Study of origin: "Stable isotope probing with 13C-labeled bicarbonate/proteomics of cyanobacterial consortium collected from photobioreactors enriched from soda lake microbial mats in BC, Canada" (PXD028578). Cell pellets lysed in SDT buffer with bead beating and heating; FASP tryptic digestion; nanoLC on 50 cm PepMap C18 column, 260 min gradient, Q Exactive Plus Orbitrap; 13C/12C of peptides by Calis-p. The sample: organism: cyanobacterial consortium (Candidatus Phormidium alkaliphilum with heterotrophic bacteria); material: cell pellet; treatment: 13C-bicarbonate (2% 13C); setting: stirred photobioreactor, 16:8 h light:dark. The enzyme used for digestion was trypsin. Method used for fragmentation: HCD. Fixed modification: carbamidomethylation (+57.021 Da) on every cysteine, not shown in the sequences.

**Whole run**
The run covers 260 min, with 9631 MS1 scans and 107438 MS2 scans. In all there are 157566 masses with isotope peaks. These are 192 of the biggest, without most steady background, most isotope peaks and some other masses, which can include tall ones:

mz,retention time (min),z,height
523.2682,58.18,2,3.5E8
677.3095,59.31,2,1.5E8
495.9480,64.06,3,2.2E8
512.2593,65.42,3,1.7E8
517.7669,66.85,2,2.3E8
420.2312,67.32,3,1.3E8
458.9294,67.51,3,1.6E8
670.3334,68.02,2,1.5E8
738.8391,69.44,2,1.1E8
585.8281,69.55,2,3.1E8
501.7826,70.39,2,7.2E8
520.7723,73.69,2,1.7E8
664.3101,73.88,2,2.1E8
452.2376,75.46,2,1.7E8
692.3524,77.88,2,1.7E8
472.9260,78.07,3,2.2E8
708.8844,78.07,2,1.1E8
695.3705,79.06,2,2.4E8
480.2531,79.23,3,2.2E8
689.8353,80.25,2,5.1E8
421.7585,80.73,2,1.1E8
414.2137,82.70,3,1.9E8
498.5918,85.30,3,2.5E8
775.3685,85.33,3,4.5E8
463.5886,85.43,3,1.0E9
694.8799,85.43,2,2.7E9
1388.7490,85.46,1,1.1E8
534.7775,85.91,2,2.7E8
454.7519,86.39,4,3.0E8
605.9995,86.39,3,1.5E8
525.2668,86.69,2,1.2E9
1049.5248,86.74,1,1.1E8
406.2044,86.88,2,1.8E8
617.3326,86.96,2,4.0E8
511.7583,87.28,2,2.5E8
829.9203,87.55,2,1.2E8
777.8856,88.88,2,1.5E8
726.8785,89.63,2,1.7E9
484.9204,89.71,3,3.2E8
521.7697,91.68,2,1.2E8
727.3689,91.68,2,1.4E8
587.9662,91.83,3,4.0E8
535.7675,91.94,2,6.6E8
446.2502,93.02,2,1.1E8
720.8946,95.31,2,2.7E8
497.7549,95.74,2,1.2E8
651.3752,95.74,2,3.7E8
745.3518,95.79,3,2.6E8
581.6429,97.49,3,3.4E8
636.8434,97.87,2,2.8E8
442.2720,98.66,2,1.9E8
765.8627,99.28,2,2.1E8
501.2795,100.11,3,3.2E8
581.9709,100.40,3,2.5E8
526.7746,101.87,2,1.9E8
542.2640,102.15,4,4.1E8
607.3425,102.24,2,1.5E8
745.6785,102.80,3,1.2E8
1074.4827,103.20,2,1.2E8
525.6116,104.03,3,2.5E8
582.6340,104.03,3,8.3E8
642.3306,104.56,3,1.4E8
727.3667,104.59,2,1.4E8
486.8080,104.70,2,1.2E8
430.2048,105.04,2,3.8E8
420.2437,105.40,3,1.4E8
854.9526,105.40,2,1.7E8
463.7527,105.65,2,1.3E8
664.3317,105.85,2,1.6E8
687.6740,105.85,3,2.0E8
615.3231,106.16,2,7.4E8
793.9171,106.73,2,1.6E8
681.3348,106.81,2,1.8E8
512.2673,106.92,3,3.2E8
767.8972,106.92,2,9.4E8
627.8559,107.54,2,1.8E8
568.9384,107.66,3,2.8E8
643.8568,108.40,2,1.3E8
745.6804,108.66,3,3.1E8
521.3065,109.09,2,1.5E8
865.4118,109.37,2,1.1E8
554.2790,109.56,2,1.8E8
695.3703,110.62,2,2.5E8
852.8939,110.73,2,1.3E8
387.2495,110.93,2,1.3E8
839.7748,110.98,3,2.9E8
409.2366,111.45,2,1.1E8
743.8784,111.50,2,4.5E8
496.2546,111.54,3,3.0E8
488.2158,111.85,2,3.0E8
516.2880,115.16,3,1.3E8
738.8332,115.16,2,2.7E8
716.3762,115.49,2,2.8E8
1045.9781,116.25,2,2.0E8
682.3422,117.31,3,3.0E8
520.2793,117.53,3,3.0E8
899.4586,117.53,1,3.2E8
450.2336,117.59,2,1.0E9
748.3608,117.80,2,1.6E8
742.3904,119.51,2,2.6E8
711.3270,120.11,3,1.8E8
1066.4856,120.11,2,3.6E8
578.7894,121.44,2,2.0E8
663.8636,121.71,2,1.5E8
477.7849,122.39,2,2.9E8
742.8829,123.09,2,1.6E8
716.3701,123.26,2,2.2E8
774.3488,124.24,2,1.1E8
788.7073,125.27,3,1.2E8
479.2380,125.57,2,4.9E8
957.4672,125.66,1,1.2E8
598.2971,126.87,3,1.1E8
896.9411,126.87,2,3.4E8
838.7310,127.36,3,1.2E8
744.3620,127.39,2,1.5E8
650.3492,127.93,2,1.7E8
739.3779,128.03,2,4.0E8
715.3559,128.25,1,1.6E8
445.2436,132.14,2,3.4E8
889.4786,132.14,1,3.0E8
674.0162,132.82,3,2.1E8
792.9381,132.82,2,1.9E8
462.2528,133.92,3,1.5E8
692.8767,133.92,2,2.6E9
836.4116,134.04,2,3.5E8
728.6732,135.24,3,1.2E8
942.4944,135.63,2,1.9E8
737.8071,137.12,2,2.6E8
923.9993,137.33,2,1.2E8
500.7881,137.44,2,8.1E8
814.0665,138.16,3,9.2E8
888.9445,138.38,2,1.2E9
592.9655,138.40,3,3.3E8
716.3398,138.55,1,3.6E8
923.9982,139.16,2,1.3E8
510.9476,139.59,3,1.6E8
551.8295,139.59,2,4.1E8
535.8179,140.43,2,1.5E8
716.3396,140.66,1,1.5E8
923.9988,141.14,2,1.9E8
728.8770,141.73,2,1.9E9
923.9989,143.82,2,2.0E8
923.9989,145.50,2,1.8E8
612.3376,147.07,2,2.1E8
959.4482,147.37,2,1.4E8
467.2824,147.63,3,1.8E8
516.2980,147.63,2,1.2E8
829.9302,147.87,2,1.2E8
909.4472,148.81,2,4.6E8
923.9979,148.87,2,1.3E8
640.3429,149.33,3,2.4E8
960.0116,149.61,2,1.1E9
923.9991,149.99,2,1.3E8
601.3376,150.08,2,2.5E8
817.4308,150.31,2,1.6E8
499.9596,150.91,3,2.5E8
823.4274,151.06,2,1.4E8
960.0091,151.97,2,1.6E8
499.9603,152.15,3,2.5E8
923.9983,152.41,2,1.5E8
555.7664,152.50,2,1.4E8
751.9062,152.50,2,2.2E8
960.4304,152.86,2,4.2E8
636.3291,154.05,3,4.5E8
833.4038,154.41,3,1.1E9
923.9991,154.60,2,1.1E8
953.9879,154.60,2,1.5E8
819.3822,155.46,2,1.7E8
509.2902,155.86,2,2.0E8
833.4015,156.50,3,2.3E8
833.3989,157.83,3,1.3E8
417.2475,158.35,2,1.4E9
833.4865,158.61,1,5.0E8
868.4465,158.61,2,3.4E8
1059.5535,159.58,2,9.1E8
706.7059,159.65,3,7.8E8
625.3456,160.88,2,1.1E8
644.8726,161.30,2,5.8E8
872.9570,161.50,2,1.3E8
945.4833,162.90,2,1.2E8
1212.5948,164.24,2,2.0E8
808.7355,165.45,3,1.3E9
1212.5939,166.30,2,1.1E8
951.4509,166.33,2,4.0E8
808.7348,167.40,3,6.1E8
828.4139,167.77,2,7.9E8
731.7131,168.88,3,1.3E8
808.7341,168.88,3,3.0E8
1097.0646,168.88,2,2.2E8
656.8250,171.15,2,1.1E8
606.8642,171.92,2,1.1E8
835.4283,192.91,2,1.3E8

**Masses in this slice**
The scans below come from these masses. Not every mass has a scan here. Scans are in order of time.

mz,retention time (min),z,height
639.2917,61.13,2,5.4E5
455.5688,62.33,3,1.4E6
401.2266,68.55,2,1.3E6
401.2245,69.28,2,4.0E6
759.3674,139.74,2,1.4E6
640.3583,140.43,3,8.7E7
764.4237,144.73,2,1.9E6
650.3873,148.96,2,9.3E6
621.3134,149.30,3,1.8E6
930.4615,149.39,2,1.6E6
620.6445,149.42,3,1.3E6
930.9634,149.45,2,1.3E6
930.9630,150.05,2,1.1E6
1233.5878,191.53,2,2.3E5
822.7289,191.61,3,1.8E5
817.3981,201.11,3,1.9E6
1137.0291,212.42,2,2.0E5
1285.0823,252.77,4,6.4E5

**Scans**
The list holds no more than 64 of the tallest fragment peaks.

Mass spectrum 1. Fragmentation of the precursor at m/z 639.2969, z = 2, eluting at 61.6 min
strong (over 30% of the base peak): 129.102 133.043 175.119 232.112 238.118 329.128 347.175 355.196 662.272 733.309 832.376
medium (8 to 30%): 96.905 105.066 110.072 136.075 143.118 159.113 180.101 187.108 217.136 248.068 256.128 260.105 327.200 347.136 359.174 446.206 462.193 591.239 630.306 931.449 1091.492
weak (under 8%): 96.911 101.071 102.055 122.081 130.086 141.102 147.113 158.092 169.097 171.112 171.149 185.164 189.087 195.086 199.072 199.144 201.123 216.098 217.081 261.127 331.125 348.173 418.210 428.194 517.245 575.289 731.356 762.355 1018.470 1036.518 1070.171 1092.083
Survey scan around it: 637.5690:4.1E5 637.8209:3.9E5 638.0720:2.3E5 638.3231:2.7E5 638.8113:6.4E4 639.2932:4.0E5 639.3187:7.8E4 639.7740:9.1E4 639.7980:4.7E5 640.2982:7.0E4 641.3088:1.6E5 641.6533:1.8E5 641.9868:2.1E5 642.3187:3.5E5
Matched peaks:
m/z 102.055: imm(E)
m/z 133.043: imm(C(cam))
m/z 143.118: int VA-CO
m/z 158.092: y1-NH3
m/z 159.113: a2
m/z 169.097: b2-H2O
m/z 171.112: int VA
m/z 171.149: int VV-CO
m/z 175.119: y1
m/z 187.108: b2
m/z 199.144: int VV
m/z 232.112: int CV-CO
m/z 248.068: int SC
m/z 260.105: int CV
m/z 329.128: b3-H2O
m/z 347.136: b3
m/z 359.174: int CVV
m/z 418.210: a4
m/z 428.194: b4-H2O
m/z 446.206: b4
m/z 462.193: y4
m/z 591.239: y5
m/z 662.272: y6
m/z 733.309: y7
m/z 832.376: y8
m/z 931.449: y9
Sequences that fit:
  VSCVVAAEDGDR [90%]

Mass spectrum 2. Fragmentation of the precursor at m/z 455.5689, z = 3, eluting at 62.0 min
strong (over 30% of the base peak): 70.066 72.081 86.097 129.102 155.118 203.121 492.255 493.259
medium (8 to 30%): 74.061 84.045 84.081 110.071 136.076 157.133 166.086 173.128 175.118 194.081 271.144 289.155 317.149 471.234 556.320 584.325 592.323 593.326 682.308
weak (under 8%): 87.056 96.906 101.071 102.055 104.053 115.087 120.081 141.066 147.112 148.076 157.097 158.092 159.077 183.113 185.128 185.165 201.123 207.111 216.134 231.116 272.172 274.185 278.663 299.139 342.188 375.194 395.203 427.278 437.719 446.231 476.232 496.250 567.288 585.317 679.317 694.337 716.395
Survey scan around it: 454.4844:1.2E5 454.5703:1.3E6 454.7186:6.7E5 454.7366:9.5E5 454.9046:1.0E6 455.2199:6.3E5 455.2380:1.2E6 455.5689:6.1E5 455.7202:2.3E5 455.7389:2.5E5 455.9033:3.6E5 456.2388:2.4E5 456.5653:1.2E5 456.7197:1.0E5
Matched peaks:
m/z 72.081: imm(V)
m/z 74.061: imm(T)
m/z 84.045: imm(E-H2O)
m/z 86.097: imm(L/I)
m/z 101.071: imm(Q)
m/z 102.055: a1
m/z 136.076: imm(Y)
m/z 158.092: y1-NH3
m/z 175.118: y1
m/z 342.188: int RGQ
m/z 395.203: y3
m/z 471.234: b4
m/z 496.250: y4
m/z 567.288: y5
m/z 682.308: y6
Sequences that fit:
  ERGQLVDATYGR [99%]

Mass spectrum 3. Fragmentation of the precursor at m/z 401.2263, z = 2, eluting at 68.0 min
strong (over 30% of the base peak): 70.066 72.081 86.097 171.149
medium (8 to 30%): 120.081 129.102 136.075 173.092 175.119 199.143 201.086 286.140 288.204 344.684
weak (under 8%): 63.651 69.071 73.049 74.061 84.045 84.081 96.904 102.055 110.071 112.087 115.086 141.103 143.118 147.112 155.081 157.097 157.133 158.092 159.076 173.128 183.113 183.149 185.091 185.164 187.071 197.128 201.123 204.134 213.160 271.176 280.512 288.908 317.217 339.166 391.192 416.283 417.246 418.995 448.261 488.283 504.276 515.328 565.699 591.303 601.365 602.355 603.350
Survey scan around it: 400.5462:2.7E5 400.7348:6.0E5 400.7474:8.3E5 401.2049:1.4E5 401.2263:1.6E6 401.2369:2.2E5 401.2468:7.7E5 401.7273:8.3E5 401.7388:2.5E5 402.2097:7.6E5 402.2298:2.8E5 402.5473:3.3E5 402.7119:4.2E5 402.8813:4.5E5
Matched peaks:
m/z 84.045: imm(E-H2O)
m/z 86.097: imm(L/I)
m/z 102.055: imm(E)
m/z 112.087: imm(R-NH3)
m/z 158.092: y1-NH3
m/z 173.092: a2
m/z 175.119: y1
m/z 201.086: b2
m/z 271.176: y2-NH3
m/z 288.204: y2
m/z 417.246: y3
m/z 488.283: y4
m/z 601.365: y5
Sequences that fit:
  AEIAELR [90%]
  AELAELR [10%]
Mass alone cannot separate the I and L versions.

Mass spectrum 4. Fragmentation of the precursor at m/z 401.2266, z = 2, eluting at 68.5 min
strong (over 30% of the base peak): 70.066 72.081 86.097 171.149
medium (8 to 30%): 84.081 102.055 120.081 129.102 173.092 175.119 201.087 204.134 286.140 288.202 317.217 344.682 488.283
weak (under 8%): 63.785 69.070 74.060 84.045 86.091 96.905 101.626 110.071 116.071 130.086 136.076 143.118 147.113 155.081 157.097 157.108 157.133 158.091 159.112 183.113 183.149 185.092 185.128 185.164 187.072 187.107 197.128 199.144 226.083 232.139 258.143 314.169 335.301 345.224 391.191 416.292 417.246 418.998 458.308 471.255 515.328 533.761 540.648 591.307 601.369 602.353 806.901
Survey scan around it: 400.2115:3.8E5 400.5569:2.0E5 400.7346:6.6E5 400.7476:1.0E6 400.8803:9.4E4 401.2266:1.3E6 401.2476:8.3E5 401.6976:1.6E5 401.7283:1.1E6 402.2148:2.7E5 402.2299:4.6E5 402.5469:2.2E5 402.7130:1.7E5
The same precursor as scan 3. Shared peaks include that scan's b2, y1, y2, y3, y4 and y5.
Matched peaks:
m/z 84.045: imm(E-H2O)
m/z 86.097: imm(L/I)
m/z 102.055: imm(E)
m/z 157.108: y1-H2O
m/z 158.091: y1-NH3
m/z 173.092: a2
m/z 175.119: y1
m/z 201.087: b2
m/z 288.202: y2
m/z 314.169: b3
m/z 417.246: y3
m/z 471.255: y4-NH3
m/z 488.283: y4
m/z 601.369: y5
Sequences that fit:
  AEIAELR [90%]
  AELAELR [10%]
Mass alone cannot separate the I and L versions.

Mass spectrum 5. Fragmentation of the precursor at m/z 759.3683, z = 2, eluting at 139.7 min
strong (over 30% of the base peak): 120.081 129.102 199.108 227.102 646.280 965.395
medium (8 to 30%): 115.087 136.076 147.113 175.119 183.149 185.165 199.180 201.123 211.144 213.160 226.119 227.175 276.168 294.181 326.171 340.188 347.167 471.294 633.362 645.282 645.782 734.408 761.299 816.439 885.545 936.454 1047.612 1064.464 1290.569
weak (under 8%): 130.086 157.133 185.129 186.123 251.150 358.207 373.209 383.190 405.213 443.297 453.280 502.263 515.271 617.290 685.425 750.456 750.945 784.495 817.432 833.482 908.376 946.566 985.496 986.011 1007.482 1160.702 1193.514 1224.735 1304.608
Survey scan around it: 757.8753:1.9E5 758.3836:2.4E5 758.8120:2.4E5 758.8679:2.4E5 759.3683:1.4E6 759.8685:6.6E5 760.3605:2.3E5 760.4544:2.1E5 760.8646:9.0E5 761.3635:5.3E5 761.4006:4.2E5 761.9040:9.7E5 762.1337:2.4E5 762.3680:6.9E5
Matched peaks:
m/z 120.081: imm(F)
m/z 175.119: y1
m/z 199.180: a2
m/z 227.175: b2
m/z 326.171: int PEV
m/z 340.188: int LPE
m/z 347.167: y3
m/z 383.190: int PEVG
m/z 645.782: y12++
m/z 646.280: y6
m/z 761.299: y7
m/z 908.376: y8
m/z 965.395: y9
m/z 1064.464: y10
m/z 1193.514: y11
m/z 1290.569: y12
Sequences that fit:
  ILPEVGFDPSDGDR as its M+1 isotope [99%]

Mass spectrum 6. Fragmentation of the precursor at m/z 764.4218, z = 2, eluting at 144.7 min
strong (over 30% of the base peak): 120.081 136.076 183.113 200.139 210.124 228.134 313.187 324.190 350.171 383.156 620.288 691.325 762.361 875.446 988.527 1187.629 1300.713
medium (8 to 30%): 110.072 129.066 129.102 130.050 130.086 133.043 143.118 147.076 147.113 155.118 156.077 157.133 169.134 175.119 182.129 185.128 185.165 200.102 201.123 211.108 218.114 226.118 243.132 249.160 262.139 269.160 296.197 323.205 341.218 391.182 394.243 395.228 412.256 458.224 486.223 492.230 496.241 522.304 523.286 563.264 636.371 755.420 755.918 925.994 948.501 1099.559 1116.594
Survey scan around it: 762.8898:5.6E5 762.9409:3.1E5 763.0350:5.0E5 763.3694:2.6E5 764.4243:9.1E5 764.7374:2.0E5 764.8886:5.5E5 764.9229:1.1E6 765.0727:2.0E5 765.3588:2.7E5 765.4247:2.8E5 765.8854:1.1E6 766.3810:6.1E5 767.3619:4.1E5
Matched peaks:
m/z 129.066: int AG
m/z 129.102: y1-H2O
m/z 130.086: y1-NH3
m/z 147.113: y1
m/z 157.133: int IA-CO
m/z 185.128: int IA
m/z 200.102: int AQ
m/z 200.139: a2
m/z 210.124: b2-H2O
m/z 211.108: b2-NH3
m/z 228.134: b2
m/z 262.139: y2
m/z 313.187: int IAQ
m/z 323.205: b3-H2O
m/z 324.190: b3-NH3
m/z 341.218: b3
m/z 391.182: y3
m/z 394.243: b4-H2O
m/z 395.228: b4-NH3
m/z 412.256: b4
m/z 492.230: y4
m/z 522.304: b5-H2O
m/z 523.286: b5-NH3
m/z 563.264: y5
m/z 620.288: y6
m/z 636.371: b6-NH3
m/z 691.325: y7
m/z 755.420: prec-H2O++
m/z 755.918: prec-H2O++ M+1
m/z 762.361: y8
m/z 875.446: y9
m/z 988.527: y10
m/z 1099.559: y11-NH3
m/z 1116.594: y11
m/z 1187.629: y12
m/z 1300.713: y13
Sequences that fit:
  QVIAQLLAAGATEDK [99%]

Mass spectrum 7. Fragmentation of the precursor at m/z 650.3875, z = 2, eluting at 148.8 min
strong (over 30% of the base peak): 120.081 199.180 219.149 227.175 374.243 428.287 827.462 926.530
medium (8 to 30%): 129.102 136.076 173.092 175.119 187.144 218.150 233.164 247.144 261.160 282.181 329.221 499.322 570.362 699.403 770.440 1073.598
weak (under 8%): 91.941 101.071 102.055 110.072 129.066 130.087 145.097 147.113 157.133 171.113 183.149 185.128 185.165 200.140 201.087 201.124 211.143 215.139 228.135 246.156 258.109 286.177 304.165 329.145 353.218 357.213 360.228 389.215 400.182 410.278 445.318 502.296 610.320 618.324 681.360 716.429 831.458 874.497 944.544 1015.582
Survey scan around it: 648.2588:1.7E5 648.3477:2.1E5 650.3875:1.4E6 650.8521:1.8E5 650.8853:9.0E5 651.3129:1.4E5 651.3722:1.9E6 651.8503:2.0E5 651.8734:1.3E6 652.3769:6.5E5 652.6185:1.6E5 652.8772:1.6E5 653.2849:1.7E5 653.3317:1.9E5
Matched peaks:
m/z 101.071: int GA-CO
m/z 102.055: imm(E)
m/z 120.081: imm(F)
m/z 129.066: int GA
m/z 129.102: y1-H2O
m/z 130.087: y1-NH3
m/z 147.113: y1
m/z 157.133: int LA-CO
m/z 173.092: int AE-CO
m/z 183.149: int PL-CO
m/z 185.128: int LA
m/z 199.180: a2
m/z 200.140: y2-H2O
m/z 201.087: int AE
m/z 201.124: y2-NH3
m/z 211.143: int PL
m/z 218.150: y2
m/z 219.149: int FV-CO
m/z 227.175: b2
m/z 228.135: int VGA
m/z 233.164: int LF-CO
m/z 247.144: int FV
m/z 258.109: int GAE
m/z 261.160: int LF
m/z 282.181: int APL
m/z 304.165: int FVG
m/z 329.145: int GAEA
m/z 353.218: int AAPL
m/z 360.228: int LFV
m/z 374.243: b3
m/z 410.278: y4-H2O
m/z 428.287: y4
m/z 499.322: y5
m/z 570.362: y6
m/z 699.403: y7
m/z 770.440: y8
m/z 827.462: y9
m/z 926.530: y10
m/z 1073.598: y11
Sequences that fit:
  ILFVGAEAAPLAK [99%]

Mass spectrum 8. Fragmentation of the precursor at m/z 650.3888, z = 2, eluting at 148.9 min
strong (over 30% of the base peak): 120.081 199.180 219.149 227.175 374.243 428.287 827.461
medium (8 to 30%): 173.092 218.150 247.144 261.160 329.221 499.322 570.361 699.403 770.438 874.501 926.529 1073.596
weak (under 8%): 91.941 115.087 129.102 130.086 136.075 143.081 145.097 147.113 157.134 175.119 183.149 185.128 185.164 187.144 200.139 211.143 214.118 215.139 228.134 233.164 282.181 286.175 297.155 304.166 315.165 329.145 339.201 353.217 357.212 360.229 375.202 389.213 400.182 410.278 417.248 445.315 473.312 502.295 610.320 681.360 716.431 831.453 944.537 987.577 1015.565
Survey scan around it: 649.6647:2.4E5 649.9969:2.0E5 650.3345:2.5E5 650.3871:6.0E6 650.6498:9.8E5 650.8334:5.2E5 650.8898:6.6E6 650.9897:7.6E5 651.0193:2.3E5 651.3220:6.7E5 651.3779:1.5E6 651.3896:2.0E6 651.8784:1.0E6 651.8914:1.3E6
The same precursor as scan 7 and at about the same time. Recurring here: scan 7's y4, y5, y6, y7, y8, y9, y10 and y11.
Matched peaks:
m/z 120.081: imm(F)
m/z 129.102: y1-H2O
m/z 130.086: y1-NH3
m/z 147.113: y1
m/z 157.134: int LA-CO
m/z 183.149: int PL-CO
m/z 185.128: int LA
m/z 199.180: a2
m/z 200.139: y2-H2O
m/z 211.143: int PL
m/z 218.150: y2
m/z 219.149: int FV-CO
m/z 227.175: b2
m/z 228.134: int VGA
m/z 233.164: int LF-CO
m/z 247.144: int FV
m/z 261.160: int LF
m/z 282.181: int APL
m/z 304.166: int FVG
m/z 329.145: int GAEA
m/z 353.217: int AAPL
m/z 360.229: int LFV
m/z 374.243: b3
m/z 375.202: int FVGA
m/z 410.278: y4-H2O
m/z 417.248: int LFVG
m/z 428.287: y4
m/z 445.315: a4
m/z 473.312: b4
m/z 499.322: y5
m/z 570.361: y6
m/z 699.403: y7
m/z 770.438: y8
m/z 827.461: y9
m/z 926.529: y10
m/z 1073.596: y11
Sequences that fit:
  ILFVGAEAAPLAK [99%]
Probable co-eluting peptide: AAATISANAATIVK [z=2] - b2 143.081, b3 214.118, b4 315.165, y7 716.431, y9 874.501, y10 987.577

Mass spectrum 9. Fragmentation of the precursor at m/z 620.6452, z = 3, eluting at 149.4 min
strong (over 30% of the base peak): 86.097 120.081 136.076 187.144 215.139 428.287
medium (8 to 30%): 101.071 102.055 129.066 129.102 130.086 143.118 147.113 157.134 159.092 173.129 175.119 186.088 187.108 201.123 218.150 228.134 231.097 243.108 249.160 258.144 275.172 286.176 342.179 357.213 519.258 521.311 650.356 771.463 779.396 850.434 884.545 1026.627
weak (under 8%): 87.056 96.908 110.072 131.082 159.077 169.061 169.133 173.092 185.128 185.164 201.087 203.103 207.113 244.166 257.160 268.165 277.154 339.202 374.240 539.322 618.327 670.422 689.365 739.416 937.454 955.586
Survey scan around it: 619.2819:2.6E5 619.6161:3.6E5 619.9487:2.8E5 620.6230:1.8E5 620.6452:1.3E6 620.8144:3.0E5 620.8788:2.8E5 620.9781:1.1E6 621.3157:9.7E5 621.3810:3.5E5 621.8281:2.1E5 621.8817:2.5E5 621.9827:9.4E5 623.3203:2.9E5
Matched peaks:
m/z 86.097: imm(L/I)
m/z 87.056: imm(N)
m/z 101.071: imm(Q)
m/z 102.055: imm(E)
m/z 120.081: imm(F)
m/z 129.102: y1-H2O
m/z 130.086: y1-NH3
m/z 131.082: int SA-CO
m/z 136.076: imm(Y)
m/z 147.113: y1
m/z 159.077: int SA
m/z 173.092: int AE-CO
m/z 201.087: int AE
m/z 228.134: int IN
m/z 243.108: int NQ
m/z 249.160: a2
m/z 257.160: y2-H2O
m/z 258.144: y2-NH3
m/z 275.172: y2
m/z 277.154: b2
m/z 342.179: int NQV
m/z 357.213: y3-NH3
m/z 374.240: y3
m/z 519.258: b4
m/z 521.311: y4
m/z 618.327: b5
m/z 650.356: y5
m/z 689.365: b6
m/z 779.396: y6
m/z 850.434: y7
m/z 937.454: y8
Sequences that fit:
  YINQVAFSSAEEFVQK [99%]

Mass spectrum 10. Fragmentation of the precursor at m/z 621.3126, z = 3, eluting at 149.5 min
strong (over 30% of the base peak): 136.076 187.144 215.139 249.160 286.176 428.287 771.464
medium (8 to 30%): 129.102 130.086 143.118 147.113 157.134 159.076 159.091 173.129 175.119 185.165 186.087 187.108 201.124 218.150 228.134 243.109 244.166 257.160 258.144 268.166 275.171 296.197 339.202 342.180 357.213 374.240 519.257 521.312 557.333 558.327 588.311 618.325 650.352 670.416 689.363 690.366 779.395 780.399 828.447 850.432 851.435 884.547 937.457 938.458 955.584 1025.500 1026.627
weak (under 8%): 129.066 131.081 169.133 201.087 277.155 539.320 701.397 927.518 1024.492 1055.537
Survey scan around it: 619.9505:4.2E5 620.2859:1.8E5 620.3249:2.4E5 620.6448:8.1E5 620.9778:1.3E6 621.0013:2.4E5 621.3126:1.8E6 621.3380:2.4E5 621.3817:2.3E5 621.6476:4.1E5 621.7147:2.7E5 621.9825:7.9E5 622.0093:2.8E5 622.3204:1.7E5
Matched peaks:
m/z 129.102: y1-H2O
m/z 130.086: y1-NH3
m/z 136.076: imm(Y)
m/z 147.113: y1
m/z 249.160: a2
m/z 257.160: y2-H2O
m/z 258.144: y2-NH3
m/z 275.171: y2
m/z 277.155: b2
m/z 342.180: int NQV
m/z 357.213: y3-NH3
m/z 374.240: y3
m/z 519.257: b4
m/z 521.312: y4
m/z 618.325: b5
m/z 650.352: y5
m/z 689.363: b6
m/z 690.366: b6 M+1
m/z 779.395: y6
m/z 780.399: y6 M+1
m/z 850.432: y7
m/z 851.435: y7 M+1
m/z 937.457: y8
m/z 938.458: y8 M+1
m/z 1024.492: y9
m/z 1025.500: y9 M+1
Sequences that fit:
  YINQVAFSSAEEFVQK as its M+2 isotope [99%]

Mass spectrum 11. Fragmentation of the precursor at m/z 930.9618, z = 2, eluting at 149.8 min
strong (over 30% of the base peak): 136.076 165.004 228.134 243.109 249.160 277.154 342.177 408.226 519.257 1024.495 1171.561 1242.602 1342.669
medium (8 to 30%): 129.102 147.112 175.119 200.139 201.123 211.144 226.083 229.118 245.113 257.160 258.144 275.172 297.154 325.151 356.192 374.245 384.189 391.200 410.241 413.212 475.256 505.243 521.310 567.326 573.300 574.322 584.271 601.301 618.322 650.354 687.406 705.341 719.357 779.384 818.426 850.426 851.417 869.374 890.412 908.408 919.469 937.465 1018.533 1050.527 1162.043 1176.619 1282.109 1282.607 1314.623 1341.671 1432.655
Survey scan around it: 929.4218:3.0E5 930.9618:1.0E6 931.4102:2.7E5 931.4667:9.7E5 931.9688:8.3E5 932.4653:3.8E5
Matched peaks:
m/z 129.102: y1-H2O
m/z 136.076: imm(Y)
m/z 147.112: y1
m/z 200.139: int IN-CO
m/z 228.134: int IN
m/z 243.109: int NQ
m/z 249.160: a2
m/z 257.160: y2-H2O
m/z 258.144: y2-NH3
m/z 275.172: y2
m/z 277.154: b2
m/z 342.177: int NQV
m/z 356.192: int INQ
m/z 374.245: y3
m/z 391.200: b3
m/z 413.212: int NQVA
m/z 519.257: b4
m/z 521.310: y4
m/z 601.301: b5-NH3
m/z 618.322: b5
m/z 650.354: y5
m/z 779.384: y6
m/z 818.426: b7-H2O
m/z 850.426: y7
m/z 919.469: y8-H2O
m/z 937.465: y8
m/z 1024.495: y9
m/z 1171.561: y10
m/z 1242.602: y11
m/z 1341.671: y12
m/z 1342.669: y12 M+1
Sequences that fit:
  YINQVAFSSAEEFVQK as its M+1 isotope [99%]

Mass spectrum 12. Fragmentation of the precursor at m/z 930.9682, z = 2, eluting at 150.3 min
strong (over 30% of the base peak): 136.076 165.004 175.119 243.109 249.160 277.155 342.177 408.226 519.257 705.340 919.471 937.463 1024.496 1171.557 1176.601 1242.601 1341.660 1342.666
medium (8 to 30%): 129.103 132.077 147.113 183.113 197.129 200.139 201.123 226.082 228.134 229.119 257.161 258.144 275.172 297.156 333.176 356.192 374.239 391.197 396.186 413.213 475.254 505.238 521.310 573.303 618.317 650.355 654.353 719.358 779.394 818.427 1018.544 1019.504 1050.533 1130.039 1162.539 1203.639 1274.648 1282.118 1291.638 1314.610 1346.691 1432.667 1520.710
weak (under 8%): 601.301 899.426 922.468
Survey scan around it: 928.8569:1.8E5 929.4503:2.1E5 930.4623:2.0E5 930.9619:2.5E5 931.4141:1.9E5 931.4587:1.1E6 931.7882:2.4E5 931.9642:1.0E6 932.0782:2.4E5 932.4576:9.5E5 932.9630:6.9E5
Matched peaks:
m/z 129.103: y1-H2O
m/z 136.076: imm(Y)
m/z 147.113: y1
m/z 200.139: int IN-CO
m/z 228.134: int IN
m/z 243.109: int NQ
m/z 249.160: a2
m/z 257.161: y2-H2O
m/z 258.144: y2-NH3
m/z 275.172: y2
m/z 277.155: b2
m/z 342.177: int NQV
m/z 356.192: int INQ
m/z 374.239: y3
m/z 391.197: b3
m/z 413.213: int NQVA
m/z 519.257: b4
m/z 521.310: y4
m/z 601.301: b5-NH3
m/z 650.355: y5
m/z 779.394: y6
m/z 818.427: b7-H2O
m/z 937.463: y8
m/z 1024.496: y9
m/z 1171.557: y10
m/z 1242.601: y11
m/z 1341.660: y12
m/z 1342.666: y12 M+1
Sequences that fit:
  YINQVAFSSAEEFVQK as its M+1 isotope [99%]

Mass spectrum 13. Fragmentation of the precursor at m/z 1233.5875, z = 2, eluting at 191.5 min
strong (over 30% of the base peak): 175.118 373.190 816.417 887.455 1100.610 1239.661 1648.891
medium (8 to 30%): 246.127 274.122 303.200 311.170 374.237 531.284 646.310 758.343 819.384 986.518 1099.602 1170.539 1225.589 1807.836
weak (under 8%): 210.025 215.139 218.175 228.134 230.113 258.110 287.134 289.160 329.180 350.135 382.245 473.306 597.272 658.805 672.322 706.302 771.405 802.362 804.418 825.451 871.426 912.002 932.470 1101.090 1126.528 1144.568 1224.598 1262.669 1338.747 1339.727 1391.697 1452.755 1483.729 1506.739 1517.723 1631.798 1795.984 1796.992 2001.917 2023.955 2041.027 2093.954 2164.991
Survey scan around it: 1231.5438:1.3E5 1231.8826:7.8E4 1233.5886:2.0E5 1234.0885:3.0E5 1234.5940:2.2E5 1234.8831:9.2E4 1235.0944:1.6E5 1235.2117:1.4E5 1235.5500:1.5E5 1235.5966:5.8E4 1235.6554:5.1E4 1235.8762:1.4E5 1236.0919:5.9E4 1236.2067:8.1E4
Matched peaks:
m/z 175.118: y1
m/z 228.134: int IN
m/z 246.127: a2
m/z 274.122: b2
m/z 287.134: int AGGT
m/z 289.160: y2
m/z 373.190: b3
m/z 531.284: y4
m/z 646.310: y5
m/z 816.417: y7
m/z 887.455: y8
m/z 986.518: y9
m/z 1099.602: y10
m/z 1144.568: y22-H2O++
m/z 1224.598: prec-H2O++
m/z 1262.669: y11
m/z 1391.697: y12
m/z 1506.739: y13
m/z 1807.836: y16
m/z 2093.954: y20
Sequences that fit:
  CLVAGGTGPM(ox)DEYLVAGIDEINR [99%]

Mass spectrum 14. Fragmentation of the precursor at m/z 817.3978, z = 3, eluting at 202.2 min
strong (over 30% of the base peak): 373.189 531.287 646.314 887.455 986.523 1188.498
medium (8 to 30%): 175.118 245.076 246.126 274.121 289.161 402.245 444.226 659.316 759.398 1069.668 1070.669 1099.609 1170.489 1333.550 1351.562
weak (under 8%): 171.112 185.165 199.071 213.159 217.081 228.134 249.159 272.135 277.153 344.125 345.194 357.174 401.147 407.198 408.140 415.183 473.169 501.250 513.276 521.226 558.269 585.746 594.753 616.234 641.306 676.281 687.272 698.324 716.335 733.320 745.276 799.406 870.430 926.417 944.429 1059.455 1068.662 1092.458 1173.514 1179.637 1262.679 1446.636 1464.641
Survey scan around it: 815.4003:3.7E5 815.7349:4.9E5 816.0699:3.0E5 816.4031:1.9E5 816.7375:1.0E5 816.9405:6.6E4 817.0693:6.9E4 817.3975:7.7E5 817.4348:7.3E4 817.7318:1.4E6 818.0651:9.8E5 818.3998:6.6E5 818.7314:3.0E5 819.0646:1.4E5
Against scan 13, this peptide measures about 15.99 Da lighter. The peaks in common include that scan's y1, y2, y4, y5, y8, y9, y10 and y11.
Matched peaks:
m/z 171.112: int VA
m/z 175.118: y1
m/z 185.165: int LV-CO
m/z 213.159: int LV
m/z 217.081: int DE-CO
m/z 228.134: int IN
m/z 245.076: int DE
m/z 246.126: a2
m/z 249.159: int YL-CO
m/z 272.135: y2-NH3
m/z 274.121: b2
m/z 277.153: int YL
m/z 289.161: y2
m/z 344.125: int PMD
m/z 345.194: a3
m/z 357.174: int EIN
m/z 373.189: b3
m/z 401.147: int GPMD
m/z 402.245: y3
m/z 408.140: int DEY
m/z 415.183: int GIDE
m/z 444.226: b4
m/z 473.169: int PMDE
m/z 501.250: b5
m/z 513.276: y4-H2O
m/z 521.226: int DEYL
m/z 531.287: y4
m/z 558.269: b6
m/z 641.306: b7-H2O
m/z 646.314: y5
m/z 659.316: b7
m/z 698.324: b8-H2O
m/z 716.335: b8
m/z 759.398: y6
m/z 870.430: y8-NH3
m/z 887.455: y8
m/z 926.417: b10-H2O
m/z 944.429: b10
m/z 986.523: y9
m/z 1059.455: b11
m/z 1099.609: y10
m/z 1170.489: b12-H2O
m/z 1188.498: b12
m/z 1262.679: y11
m/z 1333.550: b13-H2O
m/z 1351.562: b13
m/z 1446.636: b14-H2O
m/z 1464.641: b14
Sequences that fit:
  CLVAGGTGPMDEYLVAGIDEINR [99%]

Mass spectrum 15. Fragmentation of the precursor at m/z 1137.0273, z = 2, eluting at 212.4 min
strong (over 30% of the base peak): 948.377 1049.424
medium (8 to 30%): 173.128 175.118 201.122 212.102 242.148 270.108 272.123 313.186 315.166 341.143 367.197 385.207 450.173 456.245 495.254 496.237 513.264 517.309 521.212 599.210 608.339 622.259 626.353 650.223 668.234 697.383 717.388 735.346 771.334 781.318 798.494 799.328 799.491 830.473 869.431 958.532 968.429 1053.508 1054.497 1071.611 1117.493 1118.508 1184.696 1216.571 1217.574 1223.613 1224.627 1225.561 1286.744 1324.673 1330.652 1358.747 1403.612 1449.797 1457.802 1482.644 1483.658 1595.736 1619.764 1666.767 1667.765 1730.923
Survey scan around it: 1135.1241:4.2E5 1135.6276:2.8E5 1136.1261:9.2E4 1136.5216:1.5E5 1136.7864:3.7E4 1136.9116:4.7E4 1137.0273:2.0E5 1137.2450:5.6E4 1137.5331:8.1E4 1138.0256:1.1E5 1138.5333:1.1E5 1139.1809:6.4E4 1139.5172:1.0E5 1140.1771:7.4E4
Matched peaks:
m/z 173.128: a2
m/z 175.118: y1
m/z 201.122: b2
m/z 315.166: b3
m/z 450.173: y3
m/z 521.212: y4
m/z 1225.561: y10
m/z 1482.644: y12
m/z 1483.658: y12 M+1
m/z 1595.736: y13
m/z 1666.767: y14
m/z 1667.765: y14 M+1
Sequences that fit:
  SLNYQALEQFEEVLSACDR as its M+1 isotope [65%]
  SLNYQ(deam)ALEQFEEVLSACDR [20%]
The extra dalton could be deamidation or an isotope peak.

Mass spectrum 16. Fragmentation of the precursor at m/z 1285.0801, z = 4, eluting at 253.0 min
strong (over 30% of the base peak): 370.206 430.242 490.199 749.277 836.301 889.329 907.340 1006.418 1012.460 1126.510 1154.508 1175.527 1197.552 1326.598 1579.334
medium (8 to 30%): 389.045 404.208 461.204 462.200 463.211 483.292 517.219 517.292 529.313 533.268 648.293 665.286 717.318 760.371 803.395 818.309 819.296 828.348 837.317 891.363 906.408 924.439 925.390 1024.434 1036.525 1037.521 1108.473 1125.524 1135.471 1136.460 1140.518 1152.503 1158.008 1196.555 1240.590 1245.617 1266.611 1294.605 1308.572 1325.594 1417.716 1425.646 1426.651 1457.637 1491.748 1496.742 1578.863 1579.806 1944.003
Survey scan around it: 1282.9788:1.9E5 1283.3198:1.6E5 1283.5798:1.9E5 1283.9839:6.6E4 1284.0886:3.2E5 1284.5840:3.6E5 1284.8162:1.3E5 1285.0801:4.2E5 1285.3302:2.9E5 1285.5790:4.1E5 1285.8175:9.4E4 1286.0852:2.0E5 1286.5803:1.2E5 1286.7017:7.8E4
Matched peaks: none made
Sequences that fit: not identified

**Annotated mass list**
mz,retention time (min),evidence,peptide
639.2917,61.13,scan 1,VSCVVAAEDGDR
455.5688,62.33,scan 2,ERGQLVDATYGR
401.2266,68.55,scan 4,AEIAELR
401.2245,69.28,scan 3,AEIAELR
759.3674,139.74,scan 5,ILPEVGFDPSDGDR as its M+1 isotope
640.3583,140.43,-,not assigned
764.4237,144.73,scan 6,QVIAQLLAAGATEDK
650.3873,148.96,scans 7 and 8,ILFVGAEAAPLAK
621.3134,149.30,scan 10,YINQVAFSSAEEFVQK as its M+2 isotope
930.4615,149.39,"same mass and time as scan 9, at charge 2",YINQVAFSSAEEFVQK
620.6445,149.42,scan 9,YINQVAFSSAEEFVQK
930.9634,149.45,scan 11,YINQVAFSSAEEFVQK as its M+1 isotope
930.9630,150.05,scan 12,YINQVAFSSAEEFVQK as its M+1 isotope
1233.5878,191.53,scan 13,CLVAGGTGPM(ox)DEYLVAGIDEINR
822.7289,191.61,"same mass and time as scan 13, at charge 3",CLVAGGTGPM(ox)DEYLVAGIDEINR
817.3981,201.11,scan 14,CLVAGGTGPMDEYLVAGIDEINR
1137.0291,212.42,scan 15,SLNYQALEQFEEVLSACDR as its M+1 isotope (uncertain)
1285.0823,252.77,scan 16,not assigned